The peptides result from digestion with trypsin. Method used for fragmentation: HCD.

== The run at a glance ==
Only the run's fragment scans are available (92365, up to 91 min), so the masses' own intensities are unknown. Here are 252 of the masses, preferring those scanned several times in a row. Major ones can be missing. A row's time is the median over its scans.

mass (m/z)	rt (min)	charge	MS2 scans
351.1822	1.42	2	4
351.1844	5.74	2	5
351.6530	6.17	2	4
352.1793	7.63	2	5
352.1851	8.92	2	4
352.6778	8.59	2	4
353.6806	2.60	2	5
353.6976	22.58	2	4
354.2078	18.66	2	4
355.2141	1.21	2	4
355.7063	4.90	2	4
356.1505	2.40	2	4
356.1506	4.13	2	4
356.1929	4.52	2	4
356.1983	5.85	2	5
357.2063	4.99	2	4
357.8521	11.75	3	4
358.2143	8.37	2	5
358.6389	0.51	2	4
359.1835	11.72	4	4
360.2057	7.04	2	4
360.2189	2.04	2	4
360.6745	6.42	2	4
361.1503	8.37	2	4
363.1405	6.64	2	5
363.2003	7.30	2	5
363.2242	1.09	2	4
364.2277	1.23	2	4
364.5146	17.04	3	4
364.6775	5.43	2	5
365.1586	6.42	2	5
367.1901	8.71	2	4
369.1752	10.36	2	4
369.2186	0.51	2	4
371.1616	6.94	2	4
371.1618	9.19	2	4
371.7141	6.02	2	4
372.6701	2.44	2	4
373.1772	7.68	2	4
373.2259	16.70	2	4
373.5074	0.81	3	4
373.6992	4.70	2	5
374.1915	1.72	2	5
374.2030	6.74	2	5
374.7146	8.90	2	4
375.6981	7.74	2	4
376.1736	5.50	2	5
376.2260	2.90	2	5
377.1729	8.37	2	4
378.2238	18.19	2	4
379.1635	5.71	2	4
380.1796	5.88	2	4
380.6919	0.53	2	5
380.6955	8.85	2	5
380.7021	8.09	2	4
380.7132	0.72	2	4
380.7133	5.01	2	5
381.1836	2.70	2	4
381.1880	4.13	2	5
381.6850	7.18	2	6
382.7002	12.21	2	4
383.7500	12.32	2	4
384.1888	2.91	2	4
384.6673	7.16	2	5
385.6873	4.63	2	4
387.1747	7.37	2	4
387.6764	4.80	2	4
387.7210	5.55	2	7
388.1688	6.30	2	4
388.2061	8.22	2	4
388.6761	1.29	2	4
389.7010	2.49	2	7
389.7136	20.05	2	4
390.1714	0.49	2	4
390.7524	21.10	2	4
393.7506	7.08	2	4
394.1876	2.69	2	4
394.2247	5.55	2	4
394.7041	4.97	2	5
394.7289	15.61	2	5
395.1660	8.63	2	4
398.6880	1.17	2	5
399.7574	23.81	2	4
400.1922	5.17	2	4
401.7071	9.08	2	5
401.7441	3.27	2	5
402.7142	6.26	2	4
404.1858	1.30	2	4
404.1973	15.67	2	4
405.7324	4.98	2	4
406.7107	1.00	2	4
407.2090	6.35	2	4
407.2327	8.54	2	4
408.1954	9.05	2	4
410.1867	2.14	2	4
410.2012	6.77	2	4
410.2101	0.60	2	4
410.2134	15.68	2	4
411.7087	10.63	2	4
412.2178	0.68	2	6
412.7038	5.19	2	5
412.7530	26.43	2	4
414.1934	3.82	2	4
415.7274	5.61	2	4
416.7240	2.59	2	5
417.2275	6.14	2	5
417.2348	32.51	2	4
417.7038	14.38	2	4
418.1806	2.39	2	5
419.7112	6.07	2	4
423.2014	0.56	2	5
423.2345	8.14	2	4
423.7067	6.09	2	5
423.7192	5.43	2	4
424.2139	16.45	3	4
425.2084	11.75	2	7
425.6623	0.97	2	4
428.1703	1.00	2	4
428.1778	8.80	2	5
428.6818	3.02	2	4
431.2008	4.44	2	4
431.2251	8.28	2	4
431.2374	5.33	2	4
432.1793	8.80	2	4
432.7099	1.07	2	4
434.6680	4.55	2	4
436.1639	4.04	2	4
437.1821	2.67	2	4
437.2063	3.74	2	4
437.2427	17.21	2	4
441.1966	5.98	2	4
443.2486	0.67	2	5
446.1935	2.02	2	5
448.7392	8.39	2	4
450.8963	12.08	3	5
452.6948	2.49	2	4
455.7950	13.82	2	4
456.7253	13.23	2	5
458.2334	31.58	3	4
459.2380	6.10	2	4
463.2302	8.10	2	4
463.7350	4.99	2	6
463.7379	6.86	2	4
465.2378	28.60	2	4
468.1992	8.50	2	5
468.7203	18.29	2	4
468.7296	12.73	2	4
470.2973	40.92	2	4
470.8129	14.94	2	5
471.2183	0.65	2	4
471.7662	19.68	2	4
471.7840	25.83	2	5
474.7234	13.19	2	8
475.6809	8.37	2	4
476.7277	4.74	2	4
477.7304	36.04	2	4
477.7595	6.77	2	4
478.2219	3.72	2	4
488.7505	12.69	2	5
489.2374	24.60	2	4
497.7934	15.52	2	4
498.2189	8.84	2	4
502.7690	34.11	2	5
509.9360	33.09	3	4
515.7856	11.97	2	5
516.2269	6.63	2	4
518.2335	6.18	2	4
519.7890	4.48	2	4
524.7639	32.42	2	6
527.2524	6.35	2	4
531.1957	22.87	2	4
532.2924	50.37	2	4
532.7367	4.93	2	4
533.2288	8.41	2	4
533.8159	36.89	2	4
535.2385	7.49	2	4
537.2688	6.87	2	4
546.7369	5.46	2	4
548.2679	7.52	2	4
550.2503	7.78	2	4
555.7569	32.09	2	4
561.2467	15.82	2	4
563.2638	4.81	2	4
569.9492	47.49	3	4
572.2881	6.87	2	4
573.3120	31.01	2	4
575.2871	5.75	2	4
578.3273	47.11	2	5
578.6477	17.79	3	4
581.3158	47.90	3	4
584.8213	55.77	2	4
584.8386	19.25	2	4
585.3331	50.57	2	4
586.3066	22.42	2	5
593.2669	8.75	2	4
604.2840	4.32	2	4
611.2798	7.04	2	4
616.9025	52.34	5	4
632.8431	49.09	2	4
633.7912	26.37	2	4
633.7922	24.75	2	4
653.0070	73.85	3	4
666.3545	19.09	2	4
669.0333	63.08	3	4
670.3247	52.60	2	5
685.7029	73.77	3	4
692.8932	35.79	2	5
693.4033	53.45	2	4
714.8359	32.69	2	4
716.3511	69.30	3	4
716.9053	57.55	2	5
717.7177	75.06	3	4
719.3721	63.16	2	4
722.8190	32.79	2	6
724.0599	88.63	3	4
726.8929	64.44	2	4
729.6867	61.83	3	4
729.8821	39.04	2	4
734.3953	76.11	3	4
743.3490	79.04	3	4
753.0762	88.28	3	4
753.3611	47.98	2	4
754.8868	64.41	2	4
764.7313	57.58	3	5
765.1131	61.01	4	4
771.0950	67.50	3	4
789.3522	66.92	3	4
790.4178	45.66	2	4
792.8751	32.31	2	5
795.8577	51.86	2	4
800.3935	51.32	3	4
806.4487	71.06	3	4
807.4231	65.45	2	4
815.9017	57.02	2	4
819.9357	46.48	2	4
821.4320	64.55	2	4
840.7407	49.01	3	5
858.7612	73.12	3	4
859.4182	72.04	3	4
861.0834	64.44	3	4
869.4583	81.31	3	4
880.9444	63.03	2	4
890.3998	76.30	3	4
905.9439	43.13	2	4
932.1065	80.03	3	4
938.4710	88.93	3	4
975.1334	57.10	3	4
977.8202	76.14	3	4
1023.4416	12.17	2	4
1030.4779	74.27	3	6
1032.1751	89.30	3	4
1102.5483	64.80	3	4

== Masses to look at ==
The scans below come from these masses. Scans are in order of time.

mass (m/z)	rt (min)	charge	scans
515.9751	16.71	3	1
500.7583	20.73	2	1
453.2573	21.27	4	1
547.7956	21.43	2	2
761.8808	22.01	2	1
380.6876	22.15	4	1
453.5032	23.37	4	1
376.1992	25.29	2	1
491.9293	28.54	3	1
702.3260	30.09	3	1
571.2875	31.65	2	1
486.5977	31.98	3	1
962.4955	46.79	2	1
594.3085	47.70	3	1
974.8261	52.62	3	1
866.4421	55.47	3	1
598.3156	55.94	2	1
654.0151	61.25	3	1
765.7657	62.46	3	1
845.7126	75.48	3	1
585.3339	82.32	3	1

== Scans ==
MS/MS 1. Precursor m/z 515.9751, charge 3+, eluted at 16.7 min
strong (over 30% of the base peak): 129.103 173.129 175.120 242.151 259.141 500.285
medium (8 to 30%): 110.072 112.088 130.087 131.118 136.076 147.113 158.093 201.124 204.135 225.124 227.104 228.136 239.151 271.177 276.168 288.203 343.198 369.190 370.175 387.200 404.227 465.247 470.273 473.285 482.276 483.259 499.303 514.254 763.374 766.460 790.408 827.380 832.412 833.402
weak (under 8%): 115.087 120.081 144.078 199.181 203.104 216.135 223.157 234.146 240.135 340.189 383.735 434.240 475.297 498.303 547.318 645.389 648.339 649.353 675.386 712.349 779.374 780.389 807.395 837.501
Peak annotations: {"175.120": "y1", "470.273": "y4", "766.460": "y7", "383.735": "y7++", "837.501": "y8", "645.389": "y12++", "483.259": "b4", "158.093": "y1-NH3", "239.151": "b2-H2O", "240.135": "b2-NH3", "120.081": "b2-H2O++", "465.247": "b4-H2O", "340.189": "internal-PEL", "112.088": "imm R-NH3"}
Candidate: QKPELIAPAKPTPR
How sure: good, 90%

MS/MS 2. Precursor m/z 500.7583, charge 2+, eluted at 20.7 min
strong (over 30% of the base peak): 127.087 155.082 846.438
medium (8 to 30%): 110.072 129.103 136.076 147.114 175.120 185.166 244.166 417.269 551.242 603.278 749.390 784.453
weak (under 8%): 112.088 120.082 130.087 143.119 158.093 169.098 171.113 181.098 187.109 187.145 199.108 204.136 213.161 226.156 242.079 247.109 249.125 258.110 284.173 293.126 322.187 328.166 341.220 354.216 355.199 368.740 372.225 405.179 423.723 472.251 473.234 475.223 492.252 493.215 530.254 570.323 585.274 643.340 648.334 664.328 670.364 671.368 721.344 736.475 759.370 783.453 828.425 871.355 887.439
Peak annotations: {"147.114": "y1", "244.166": "y2", "372.225": "y3", "648.334": "y5", "749.390": "y6", "846.438": "y7", "423.723": "y7++", "472.251": "y8++", "155.082": "b2", "129.103": "y1-H2O", "130.087": "y1-NH3", "226.156": "y2-H2O", "354.216": "y3-H2O", "355.199": "y3-NH3", "828.425": "y7-H2O", "127.087": "a2", "492.252": "p-NH3++", "171.113": "internal-PT-CO", "181.098": "internal-PT-H2O", "199.108": "internal-PT", "249.125": "internal-TF", "258.110": "internal-EQ", "405.179": "internal-FEQ", "475.223": "internal-PTFE", "603.278": "internal-PTFEQ", "120.082": "imm F"}
Candidate: GPPTFEQPK
How sure: firm, 99%

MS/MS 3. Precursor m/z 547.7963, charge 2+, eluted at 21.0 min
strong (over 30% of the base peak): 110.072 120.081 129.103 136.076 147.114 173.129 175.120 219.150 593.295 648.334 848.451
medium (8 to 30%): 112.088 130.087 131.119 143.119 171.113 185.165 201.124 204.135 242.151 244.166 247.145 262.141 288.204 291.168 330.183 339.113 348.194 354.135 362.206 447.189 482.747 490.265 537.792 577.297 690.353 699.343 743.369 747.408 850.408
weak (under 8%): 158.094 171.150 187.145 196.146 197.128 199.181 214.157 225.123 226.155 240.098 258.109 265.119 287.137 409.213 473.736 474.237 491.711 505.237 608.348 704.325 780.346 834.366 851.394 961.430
Peak annotations: {"147.114": "y1", "204.135": "y2", "291.168": "y3", "362.206": "y4", "490.265": "y6", "577.297": "y7", "648.334": "y8", "747.408": "y9", "848.451": "y10", "247.145": "b2", "348.194": "b3", "129.103": "y1-H2O", "130.087": "y1-NH3", "330.183": "b3-H2O", "219.150": "a2", "143.119": "internal-VA-CO", "171.113": "internal-VA", "173.129": "internal-VT-CO", "201.124": "internal-VT", "287.137": "internal-ASGA", "120.081": "imm F"}
Candidate: FVTVASGAASGK
How sure: firm, 99%

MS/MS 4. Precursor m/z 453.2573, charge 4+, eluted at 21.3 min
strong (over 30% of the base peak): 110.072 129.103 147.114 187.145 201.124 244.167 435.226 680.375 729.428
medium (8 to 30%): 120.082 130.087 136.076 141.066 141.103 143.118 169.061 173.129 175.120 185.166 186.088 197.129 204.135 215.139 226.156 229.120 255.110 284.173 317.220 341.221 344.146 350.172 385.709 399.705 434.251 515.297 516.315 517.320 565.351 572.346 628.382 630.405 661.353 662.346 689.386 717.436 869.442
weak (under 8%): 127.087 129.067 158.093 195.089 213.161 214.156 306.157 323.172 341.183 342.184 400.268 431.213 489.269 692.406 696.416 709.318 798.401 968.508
Peak annotations: {"147.114": "y1", "244.167": "y2", "400.268": "y3", "515.297": "y4", "628.382": "y5", "729.428": "y6", "195.089": "b2", "431.213": "b4", "350.172": "b7++", "798.401": "b8", "399.705": "b8++", "869.442": "b9", "435.226": "b9++", "968.508": "b10", "129.103": "y1-H2O", "130.087": "y1-NH3", "226.156": "y2-H2O", "110.072": "imm H"}
Candidate: GHVHPNGVAVITLDRPK
How sure: fair, 75%
Could also be: GHVHPNGVAVLTLDRPK - speculative, 20%
Mass alone cannot separate the I and L versions.

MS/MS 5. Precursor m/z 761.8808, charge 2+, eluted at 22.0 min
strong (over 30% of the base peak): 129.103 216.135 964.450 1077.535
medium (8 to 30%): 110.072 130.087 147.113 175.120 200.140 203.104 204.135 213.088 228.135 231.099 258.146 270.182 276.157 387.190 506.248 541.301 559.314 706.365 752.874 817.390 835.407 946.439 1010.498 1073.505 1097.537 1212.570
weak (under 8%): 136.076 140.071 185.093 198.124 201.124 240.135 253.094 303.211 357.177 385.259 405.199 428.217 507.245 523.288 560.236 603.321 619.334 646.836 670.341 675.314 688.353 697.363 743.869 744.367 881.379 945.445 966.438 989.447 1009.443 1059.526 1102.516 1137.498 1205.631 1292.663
Peak annotations: {"147.113": "y1", "276.157": "y2", "405.199": "y3", "506.248": "y4", "706.365": "y6", "203.104": "b2", "129.103": "y1-H2O", "130.087": "y1-NH3", "258.146": "y2-H2O", "387.190": "y3-H2O", "688.353": "y6-H2O", "185.093": "b2-H2O", "752.874": "p-NH3++"}
Candidate: TTDVKEAAISTEEK isolated at M+1
How sure: fair, 80%

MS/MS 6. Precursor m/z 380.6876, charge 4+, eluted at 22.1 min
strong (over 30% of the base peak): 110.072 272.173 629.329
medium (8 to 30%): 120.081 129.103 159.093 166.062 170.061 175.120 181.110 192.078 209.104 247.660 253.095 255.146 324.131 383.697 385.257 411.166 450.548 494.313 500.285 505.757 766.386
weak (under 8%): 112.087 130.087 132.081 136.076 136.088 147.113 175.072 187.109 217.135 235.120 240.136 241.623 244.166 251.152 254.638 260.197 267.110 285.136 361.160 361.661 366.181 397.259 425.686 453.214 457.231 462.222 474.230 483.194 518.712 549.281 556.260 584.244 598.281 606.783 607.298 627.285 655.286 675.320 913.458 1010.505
Peak annotations: {"175.120": "y1", "272.173": "y2", "385.257": "y3", "500.285": "y4", "629.329": "y5", "766.386": "y6", "383.697": "y6++", "913.458": "y7", "457.231": "y7++", "1010.505": "y8", "505.757": "y8++", "606.783": "y10++", "675.320": "y11++", "450.548": "y11+++", "474.230": "y12+++", "255.146": "y2-NH3", "598.281": "y10-NH3++", "181.110": "internal-AH-CO", "209.104": "internal-AH", "253.095": "internal-HD", "267.110": "internal-HE", "285.136": "internal-FH", "324.131": "internal-AHD", "411.166": "internal-AHDS", "110.072": "imm H", "112.087": "imm R-NH3", "120.081": "imm F"}
Candidate: VAHDSPFHEDLPR
How sure: firm, 99%

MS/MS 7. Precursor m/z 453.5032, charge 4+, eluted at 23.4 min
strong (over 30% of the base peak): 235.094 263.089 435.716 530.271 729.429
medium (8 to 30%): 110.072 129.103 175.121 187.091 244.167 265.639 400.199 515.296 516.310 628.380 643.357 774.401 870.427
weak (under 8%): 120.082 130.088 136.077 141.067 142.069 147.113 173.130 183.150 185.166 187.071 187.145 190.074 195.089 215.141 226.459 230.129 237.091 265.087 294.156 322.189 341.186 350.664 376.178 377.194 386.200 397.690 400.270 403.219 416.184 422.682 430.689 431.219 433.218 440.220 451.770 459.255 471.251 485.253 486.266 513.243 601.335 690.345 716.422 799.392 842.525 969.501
Peak annotations: {"147.113": "y1", "244.167": "y2", "400.270": "y3", "515.296": "y4", "628.380": "y5", "729.429": "y6", "842.525": "y7", "195.089": "b2", "294.156": "b3", "431.219": "b4", "350.664": "b7++", "799.392": "b8", "400.199": "b8++", "870.427": "b9", "435.716": "b9++", "969.501": "b10", "485.253": "b10++", "471.251": "b14+++", "129.103": "y1-H2O", "130.088": "y1-NH3", "486.266": "internal-TLDR", "110.072": "imm H"}
Candidate: GHVHPN(deam)GVAVITLDRPK
How sure: tentative, 45%
Could also be: GHVHPN(deam)GVAVLTLDRPK - tentative, 45%
Mass alone cannot separate the I and L versions.

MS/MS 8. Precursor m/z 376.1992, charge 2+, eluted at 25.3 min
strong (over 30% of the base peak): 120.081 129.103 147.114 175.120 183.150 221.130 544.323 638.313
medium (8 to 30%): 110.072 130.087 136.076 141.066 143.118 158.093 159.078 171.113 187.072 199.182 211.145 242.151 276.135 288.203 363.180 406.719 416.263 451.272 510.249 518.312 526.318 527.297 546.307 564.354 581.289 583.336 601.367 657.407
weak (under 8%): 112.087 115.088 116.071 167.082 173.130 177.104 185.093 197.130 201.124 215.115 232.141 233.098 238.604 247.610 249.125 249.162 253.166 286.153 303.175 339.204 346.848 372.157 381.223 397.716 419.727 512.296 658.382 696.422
Peak annotations: {"175.120": "y1", "232.141": "y2", "363.180": "y3", "510.249": "y4", "581.289": "y5", "638.313": "y6", "171.113": "b2", "242.151": "b3", "158.093": "y1-NH3", "215.115": "y2-NH3", "143.118": "a2", "276.135": "internal-GAF", "112.087": "imm R-NH3", "120.081": "imm F"}
Candidate: IGAFMGR
How sure: firm, 99%

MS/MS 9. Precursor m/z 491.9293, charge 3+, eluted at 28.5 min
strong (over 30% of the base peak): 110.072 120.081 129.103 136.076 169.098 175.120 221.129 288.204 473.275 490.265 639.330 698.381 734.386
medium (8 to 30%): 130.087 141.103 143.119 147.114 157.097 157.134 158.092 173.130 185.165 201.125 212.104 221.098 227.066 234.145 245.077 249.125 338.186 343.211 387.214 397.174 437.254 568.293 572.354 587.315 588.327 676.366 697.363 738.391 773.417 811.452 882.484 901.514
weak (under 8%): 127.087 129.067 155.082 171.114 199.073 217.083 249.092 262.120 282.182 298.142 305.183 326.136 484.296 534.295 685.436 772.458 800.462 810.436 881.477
Peak annotations: {"175.120": "y1", "343.211": "y3", "572.354": "y5", "685.436": "y6", "800.462": "y7", "901.514": "y8", "249.092": "b2", "158.092": "y1-NH3", "221.098": "a2"}
Candidate: M(ox)TPNITDITKPAR
How sure: good, 90%

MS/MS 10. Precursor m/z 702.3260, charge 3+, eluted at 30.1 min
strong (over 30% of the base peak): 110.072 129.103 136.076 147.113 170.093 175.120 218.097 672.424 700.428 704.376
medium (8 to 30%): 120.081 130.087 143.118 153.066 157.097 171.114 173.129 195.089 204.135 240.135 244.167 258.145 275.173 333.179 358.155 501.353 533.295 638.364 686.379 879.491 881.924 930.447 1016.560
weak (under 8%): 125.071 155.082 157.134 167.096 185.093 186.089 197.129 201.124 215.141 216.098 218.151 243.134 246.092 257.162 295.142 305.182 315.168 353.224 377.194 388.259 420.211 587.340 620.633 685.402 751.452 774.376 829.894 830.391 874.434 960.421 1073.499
Peak annotations: {"147.113": "y1", "275.173": "y2", "388.259": "y3", "879.491": "y7", "1016.560": "y8", "774.376": "y13++", "881.924": "y15++", "930.447": "y16++", "620.633": "y16+++", "246.092": "b2", "129.103": "y1-H2O", "130.087": "y1-NH3", "257.162": "y2-H2O", "258.145": "y2-NH3", "829.894": "y14-NH3++", "218.097": "a2", "110.072": "imm H", "136.076": "imm Y", "830.391": "y14-NH3++ isotope"}
Candidate: NMPSQSDEEAHQLSYLQK
How sure: firm, 99%

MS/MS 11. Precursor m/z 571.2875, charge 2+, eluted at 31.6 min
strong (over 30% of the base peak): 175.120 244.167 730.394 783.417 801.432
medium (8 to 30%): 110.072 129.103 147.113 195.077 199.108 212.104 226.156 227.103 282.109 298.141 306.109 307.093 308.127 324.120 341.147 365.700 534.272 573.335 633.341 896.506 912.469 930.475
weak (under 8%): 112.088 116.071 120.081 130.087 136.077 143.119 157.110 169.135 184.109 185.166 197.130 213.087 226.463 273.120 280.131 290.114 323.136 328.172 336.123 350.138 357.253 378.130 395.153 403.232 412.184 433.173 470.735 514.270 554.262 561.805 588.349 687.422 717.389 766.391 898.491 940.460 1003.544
Peak annotations: -
Candidate: unassigned

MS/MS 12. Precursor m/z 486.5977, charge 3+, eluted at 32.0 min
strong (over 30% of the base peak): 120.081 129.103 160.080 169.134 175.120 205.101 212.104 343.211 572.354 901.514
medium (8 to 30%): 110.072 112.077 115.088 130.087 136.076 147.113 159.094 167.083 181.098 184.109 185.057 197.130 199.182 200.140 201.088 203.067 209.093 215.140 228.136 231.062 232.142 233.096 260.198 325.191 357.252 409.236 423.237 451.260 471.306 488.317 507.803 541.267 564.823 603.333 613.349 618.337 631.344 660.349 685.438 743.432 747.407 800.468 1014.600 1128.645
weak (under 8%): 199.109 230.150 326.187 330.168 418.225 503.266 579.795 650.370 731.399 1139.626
Against scan 9, the neutral mass is about 15.99 Da lighter. Recurring here: scan 9's y1, y3, y5, y6, y7 and y8. Moved by the same mass: scan 9's b2 to 233.096.
Peak annotations: {"175.120": "y1", "343.211": "y3", "471.306": "y4", "572.354": "y5", "685.438": "y6", "800.468": "y7", "901.514": "y8", "451.260": "y8++", "1014.600": "y9", "507.803": "y9++", "1128.645": "y10", "564.823": "y10++", "613.349": "y11++", "409.236": "y11+++", "233.096": "b2", "326.187": "y3-NH3", "205.101": "a2", "325.191": "internal-PNI", "330.168": "internal-ITD", "541.267": "internal-PNITD"}
Candidate: MTPNITDITKPAR
How sure: firm, 99%

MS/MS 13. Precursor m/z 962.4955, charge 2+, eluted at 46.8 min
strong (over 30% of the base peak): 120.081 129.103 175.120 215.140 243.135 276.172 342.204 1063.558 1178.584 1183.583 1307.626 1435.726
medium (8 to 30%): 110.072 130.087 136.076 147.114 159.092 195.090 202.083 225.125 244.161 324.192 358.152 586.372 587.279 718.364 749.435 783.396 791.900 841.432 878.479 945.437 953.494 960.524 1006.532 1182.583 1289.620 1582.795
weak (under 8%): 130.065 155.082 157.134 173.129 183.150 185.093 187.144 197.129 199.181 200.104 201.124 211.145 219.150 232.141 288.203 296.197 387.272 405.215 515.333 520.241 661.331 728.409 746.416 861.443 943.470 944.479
Peak annotations: {"175.120": "y1", "288.203": "y2", "387.272": "y3", "515.333": "y4", "586.372": "y5", "749.435": "y6", "878.479": "y7", "1006.532": "y8", "1063.558": "y9", "1178.584": "y10", "1307.626": "y11", "1435.726": "y12", "718.364": "y12++", "1582.795": "y13", "791.900": "y13++", "841.432": "y14++", "243.135": "b2", "342.204": "b3", "746.416": "b6", "861.443": "b7", "1289.620": "y11-H2O", "783.396": "y13-NH3++", "225.125": "b2-H2O", "324.192": "b3-H2O", "728.409": "b6-H2O", "215.140": "a2", "953.494": "p-H2O++", "200.104": "internal-AQ", "276.172": "internal-FK", "405.215": "internal-FKE", "520.241": "internal-FKED", "120.081": "imm F", "136.076": "imm Y"}
Candidate: ELVFKEDGQEYAQVLR
How sure: firm, 99%

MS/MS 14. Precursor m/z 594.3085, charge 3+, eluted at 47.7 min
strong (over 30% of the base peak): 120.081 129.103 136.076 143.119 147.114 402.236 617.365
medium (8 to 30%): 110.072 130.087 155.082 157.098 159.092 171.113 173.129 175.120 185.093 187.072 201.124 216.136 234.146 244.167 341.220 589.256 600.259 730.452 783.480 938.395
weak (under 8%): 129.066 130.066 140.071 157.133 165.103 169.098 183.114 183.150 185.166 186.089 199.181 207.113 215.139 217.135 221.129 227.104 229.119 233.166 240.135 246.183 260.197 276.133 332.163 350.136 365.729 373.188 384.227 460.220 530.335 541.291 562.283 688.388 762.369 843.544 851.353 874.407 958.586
Peak annotations: -
Candidate: unknown

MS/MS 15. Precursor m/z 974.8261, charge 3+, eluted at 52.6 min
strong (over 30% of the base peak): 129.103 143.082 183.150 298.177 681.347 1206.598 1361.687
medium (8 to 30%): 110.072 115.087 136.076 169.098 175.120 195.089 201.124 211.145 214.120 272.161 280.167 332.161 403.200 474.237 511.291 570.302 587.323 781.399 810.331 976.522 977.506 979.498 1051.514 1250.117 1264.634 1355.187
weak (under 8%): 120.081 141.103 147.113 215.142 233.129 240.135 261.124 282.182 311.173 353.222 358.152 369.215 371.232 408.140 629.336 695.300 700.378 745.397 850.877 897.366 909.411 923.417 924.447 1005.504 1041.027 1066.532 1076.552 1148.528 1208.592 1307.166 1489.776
Peak annotations: {"175.120": "y1", "979.498": "y10", "1066.532": "y11", "1264.634": "y13", "1361.687": "y14", "681.347": "y14++", "1489.776": "y15", "745.397": "y15++", "1005.504": "y19++", "1041.027": "y20++", "1206.598": "y23++", "1250.117": "y24++", "1355.187": "y26++", "143.082": "b2", "214.120": "b3", "311.173": "b4", "511.291": "b6", "1076.552": "b11", "781.399": "b15++", "115.087": "a2", "141.103": "internal-AP-CO", "169.098": "internal-AP", "183.150": "internal-PL-CO", "201.124": "internal-LS", "211.145": "internal-PL", "233.129": "internal-PY-CO", "240.135": "internal-AAP", "261.124": "internal-PY", "280.167": "internal-PLS-H2O", "282.182": "internal-APL", "298.177": "internal-PLS", "332.161": "internal-PYA", "353.222": "internal-AAPL", "369.215": "internal-APLS", "403.200": "internal-PYAA", "408.140": "internal-YED", "629.336": "internal-PLSPYA", "136.076": "imm Y"}
Candidate: AAAPLSPYAAYEDLKPPTSPAPNPPSGSR
How sure: firm, 99%

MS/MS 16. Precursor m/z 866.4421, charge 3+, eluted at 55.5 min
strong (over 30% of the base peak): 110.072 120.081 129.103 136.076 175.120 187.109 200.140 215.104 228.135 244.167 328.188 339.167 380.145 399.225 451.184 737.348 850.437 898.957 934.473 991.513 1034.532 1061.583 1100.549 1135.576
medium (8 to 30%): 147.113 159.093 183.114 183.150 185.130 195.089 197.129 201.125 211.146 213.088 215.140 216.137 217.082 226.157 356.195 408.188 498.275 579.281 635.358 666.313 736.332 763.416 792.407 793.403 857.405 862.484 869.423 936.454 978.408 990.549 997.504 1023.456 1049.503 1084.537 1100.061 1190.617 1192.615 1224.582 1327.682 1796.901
Peak annotations: {"175.120": "y1", "635.358": "y5", "763.416": "y6", "862.484": "y7", "990.549": "y8", "1061.583": "y9", "1190.617": "y10", "1327.682": "y11", "850.437": "y14++", "1796.901": "y15", "898.957": "y15++", "934.473": "y16++", "1034.532": "y18++", "1100.061": "y19++", "1135.576": "y20++", "215.104": "b2", "328.188": "b3", "399.225": "b4", "187.109": "a2", "183.114": "internal-SL-H2O", "185.130": "internal-LA", "200.140": "internal-QV-CO", "201.125": "internal-SL", "226.157": "internal-PK", "228.135": "internal-QV", "356.195": "internal-QVQ", "736.332": "internal-PKDEHE", "110.072": "imm H", "120.081": "imm F"}
Candidate: DVLAMSLAPKDEHEAQVQFALER
How sure: firm, 99%

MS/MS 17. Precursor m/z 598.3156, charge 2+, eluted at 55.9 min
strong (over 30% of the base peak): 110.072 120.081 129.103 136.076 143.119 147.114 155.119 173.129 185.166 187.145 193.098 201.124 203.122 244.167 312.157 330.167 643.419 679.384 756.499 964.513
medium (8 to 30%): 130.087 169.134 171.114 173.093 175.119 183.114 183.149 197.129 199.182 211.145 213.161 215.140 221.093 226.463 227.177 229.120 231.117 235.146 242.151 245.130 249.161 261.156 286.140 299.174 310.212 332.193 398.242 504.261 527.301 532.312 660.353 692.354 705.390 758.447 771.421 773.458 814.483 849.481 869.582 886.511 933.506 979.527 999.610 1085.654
Peak annotations: {"147.114": "y1", "261.156": "y2", "332.193": "y3", "532.312": "y5", "679.384": "y6", "849.481": "y8", "964.513": "y9", "231.117": "b2", "129.103": "y1-H2O", "130.087": "y1-NH3", "203.122": "a2", "286.140": "internal-DGL", "299.174": "internal-LAN", "120.081": "imm F"}
Candidate: VMDGLFSLANK isolated at M+1
How sure: firm, 99%

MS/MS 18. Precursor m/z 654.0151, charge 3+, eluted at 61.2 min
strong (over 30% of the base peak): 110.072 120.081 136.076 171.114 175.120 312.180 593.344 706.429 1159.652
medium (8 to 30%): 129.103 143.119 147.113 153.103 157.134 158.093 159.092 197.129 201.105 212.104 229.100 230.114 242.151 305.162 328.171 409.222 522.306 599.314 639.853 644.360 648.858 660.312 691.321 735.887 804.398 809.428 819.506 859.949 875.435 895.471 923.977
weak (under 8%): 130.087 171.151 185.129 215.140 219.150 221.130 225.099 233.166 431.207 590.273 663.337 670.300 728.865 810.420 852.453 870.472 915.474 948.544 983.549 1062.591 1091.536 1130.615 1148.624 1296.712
Peak annotations: {"175.120": "y1", "409.222": "y3", "522.306": "y4", "593.344": "y5", "706.429": "y6", "819.506": "y7", "948.544": "y8", "1062.591": "y9", "1159.652": "y10", "1296.712": "y11", "648.858": "y11++", "735.887": "y13++", "809.428": "y14++", "859.949": "y15++", "895.471": "y16++", "923.977": "y17++", "171.114": "b2", "242.151": "b3", "158.093": "y1-NH3", "639.853": "y11-H2O++", "915.474": "y17-NH3++", "153.103": "b2-H2O", "143.119": "a2", "157.134": "internal-IA-CO", "185.129": "internal-IA", "212.104": "internal-PN", "225.099": "internal-SH", "230.114": "internal-GAT", "110.072": "imm H", "120.081": "imm F"}
Candidate: LGATFSSHPNELIALFSR
How sure: firm, 99%

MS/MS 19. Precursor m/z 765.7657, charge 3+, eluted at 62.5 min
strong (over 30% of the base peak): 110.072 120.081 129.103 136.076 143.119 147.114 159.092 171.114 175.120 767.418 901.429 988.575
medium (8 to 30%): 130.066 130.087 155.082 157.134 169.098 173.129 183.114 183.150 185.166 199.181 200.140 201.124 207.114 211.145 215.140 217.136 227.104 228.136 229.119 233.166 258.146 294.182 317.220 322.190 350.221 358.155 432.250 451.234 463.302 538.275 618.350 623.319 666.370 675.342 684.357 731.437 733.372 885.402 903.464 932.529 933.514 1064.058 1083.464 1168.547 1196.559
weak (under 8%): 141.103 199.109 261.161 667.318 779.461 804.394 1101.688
Peak annotations: {"175.120": "y1", "675.342": "y6", "804.394": "y7", "901.429": "y8", "350.221": "b3", "463.302": "b4", "185.166": "a2", "110.072": "imm H", "120.081": "imm F"}
Candidate: VLHLVKPFLSFLPEVQSADR
How sure: good, 90%

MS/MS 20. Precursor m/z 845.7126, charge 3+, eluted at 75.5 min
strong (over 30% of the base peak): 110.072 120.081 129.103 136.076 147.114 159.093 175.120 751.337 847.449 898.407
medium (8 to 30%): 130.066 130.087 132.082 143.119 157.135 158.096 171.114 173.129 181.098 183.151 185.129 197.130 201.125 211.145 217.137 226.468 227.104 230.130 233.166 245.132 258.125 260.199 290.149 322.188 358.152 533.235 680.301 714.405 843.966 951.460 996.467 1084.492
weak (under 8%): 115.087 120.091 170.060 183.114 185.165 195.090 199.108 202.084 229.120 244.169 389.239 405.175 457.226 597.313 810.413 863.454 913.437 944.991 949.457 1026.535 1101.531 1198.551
Peak annotations: {"175.120": "y1", "290.149": "y2", "405.175": "y3", "533.235": "y4", "680.301": "y5", "751.337": "y6", "898.407": "y7", "1084.492": "y8", "1198.551": "y9", "996.467": "y17++", "185.129": "b2", "158.096": "y1-NH3", "157.135": "a2", "173.129": "internal-SL-CO", "183.114": "internal-SL-H2O", "201.125": "internal-SL", "202.084": "internal-NS", "120.081": "imm F", "159.093": "imm W"}
Candidate: LADDQGSSLFTNSNWFAFQDDR isolated at M+1
How sure: firm, 98%

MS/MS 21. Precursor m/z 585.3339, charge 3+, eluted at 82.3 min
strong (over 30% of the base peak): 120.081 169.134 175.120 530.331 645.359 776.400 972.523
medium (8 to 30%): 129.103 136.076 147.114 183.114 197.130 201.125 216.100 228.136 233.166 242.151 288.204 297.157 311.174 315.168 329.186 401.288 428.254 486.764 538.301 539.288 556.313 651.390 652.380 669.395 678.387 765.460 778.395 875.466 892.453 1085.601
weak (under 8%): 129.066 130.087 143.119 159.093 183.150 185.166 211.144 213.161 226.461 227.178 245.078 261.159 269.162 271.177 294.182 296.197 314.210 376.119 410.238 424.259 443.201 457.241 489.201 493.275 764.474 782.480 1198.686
Peak annotations: {"175.120": "y1", "288.204": "y2", "401.288": "y3", "530.331": "y4", "645.359": "y5", "776.400": "y6", "875.466": "y7", "972.523": "y8", "486.764": "y8++", "1085.601": "y9", "1198.686": "y10", "129.066": "b2", "242.151": "b3", "457.241": "b5", "556.313": "b6", "669.395": "b7", "782.480": "b8", "271.177": "y2-NH3", "538.301": "b6-H2O", "539.288": "b6-NH3", "651.390": "b7-H2O", "764.474": "b8-H2O", "765.460": "b8-NH3", "169.134": "internal-PV-CO", "183.114": "internal-TV-H2O", "183.150": "internal-LP-CO", "185.166": "internal-VI-CO", "197.130": "internal-PV", "201.125": "internal-TV", "211.144": "internal-LP", "213.161": "internal-VI", "216.100": "internal-NT", "227.178": "internal-IL", "228.136": "internal-LN", "245.078": "internal-DE", "296.197": "internal-TVI-H2O", "297.157": "internal-NTV-H2O", "311.174": "internal-LNT-H2O", "314.210": "internal-TVI", "315.168": "internal-NTV", "329.186": "internal-LNT", "376.119": "internal-MDE", "428.254": "internal-LNTV", "489.201": "internal-MDEL"}
Candidate: GALNTVILPVMDELIR
How sure: firm, 99%

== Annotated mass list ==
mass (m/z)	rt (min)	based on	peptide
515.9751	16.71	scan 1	QKPELIAPAKPTPR
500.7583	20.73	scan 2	GPPTFEQPK
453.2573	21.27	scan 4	GHVHPNGVAVITLDRPK (I or L uncertain)
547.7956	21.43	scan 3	FVTVASGAASGK
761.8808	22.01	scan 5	TTDVKEAAISTEEK isolated at M+1 (uncertain)
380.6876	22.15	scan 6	VAHDSPFHEDLPR
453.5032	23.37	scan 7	GHVHPN(deam)GVAVITLDRPK (I or L uncertain)
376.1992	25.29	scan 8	IGAFMGR
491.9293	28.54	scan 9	M(ox)TPNITDITKPAR
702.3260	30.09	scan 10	NMPSQSDEEAHQLSYLQK
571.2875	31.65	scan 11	unlabelled
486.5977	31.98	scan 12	MTPNITDITKPAR
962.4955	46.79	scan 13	ELVFKEDGQEYAQVLR
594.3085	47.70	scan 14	unlabelled
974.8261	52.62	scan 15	AAAPLSPYAAYEDLKPPTSPAPNPPSGSR
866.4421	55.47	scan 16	DVLAMSLAPKDEHEAQVQFALER
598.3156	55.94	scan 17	VMDGLFSLANK isolated at M+1
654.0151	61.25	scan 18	LGATFSSHPNELIALFSR
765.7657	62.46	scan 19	VLHLVKPFLSFLPEVQSADR
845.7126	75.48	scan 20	LADDQGSSLFTNSNWFAFQDDR isolated at M+1
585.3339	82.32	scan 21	GALNTVILPVMDELIR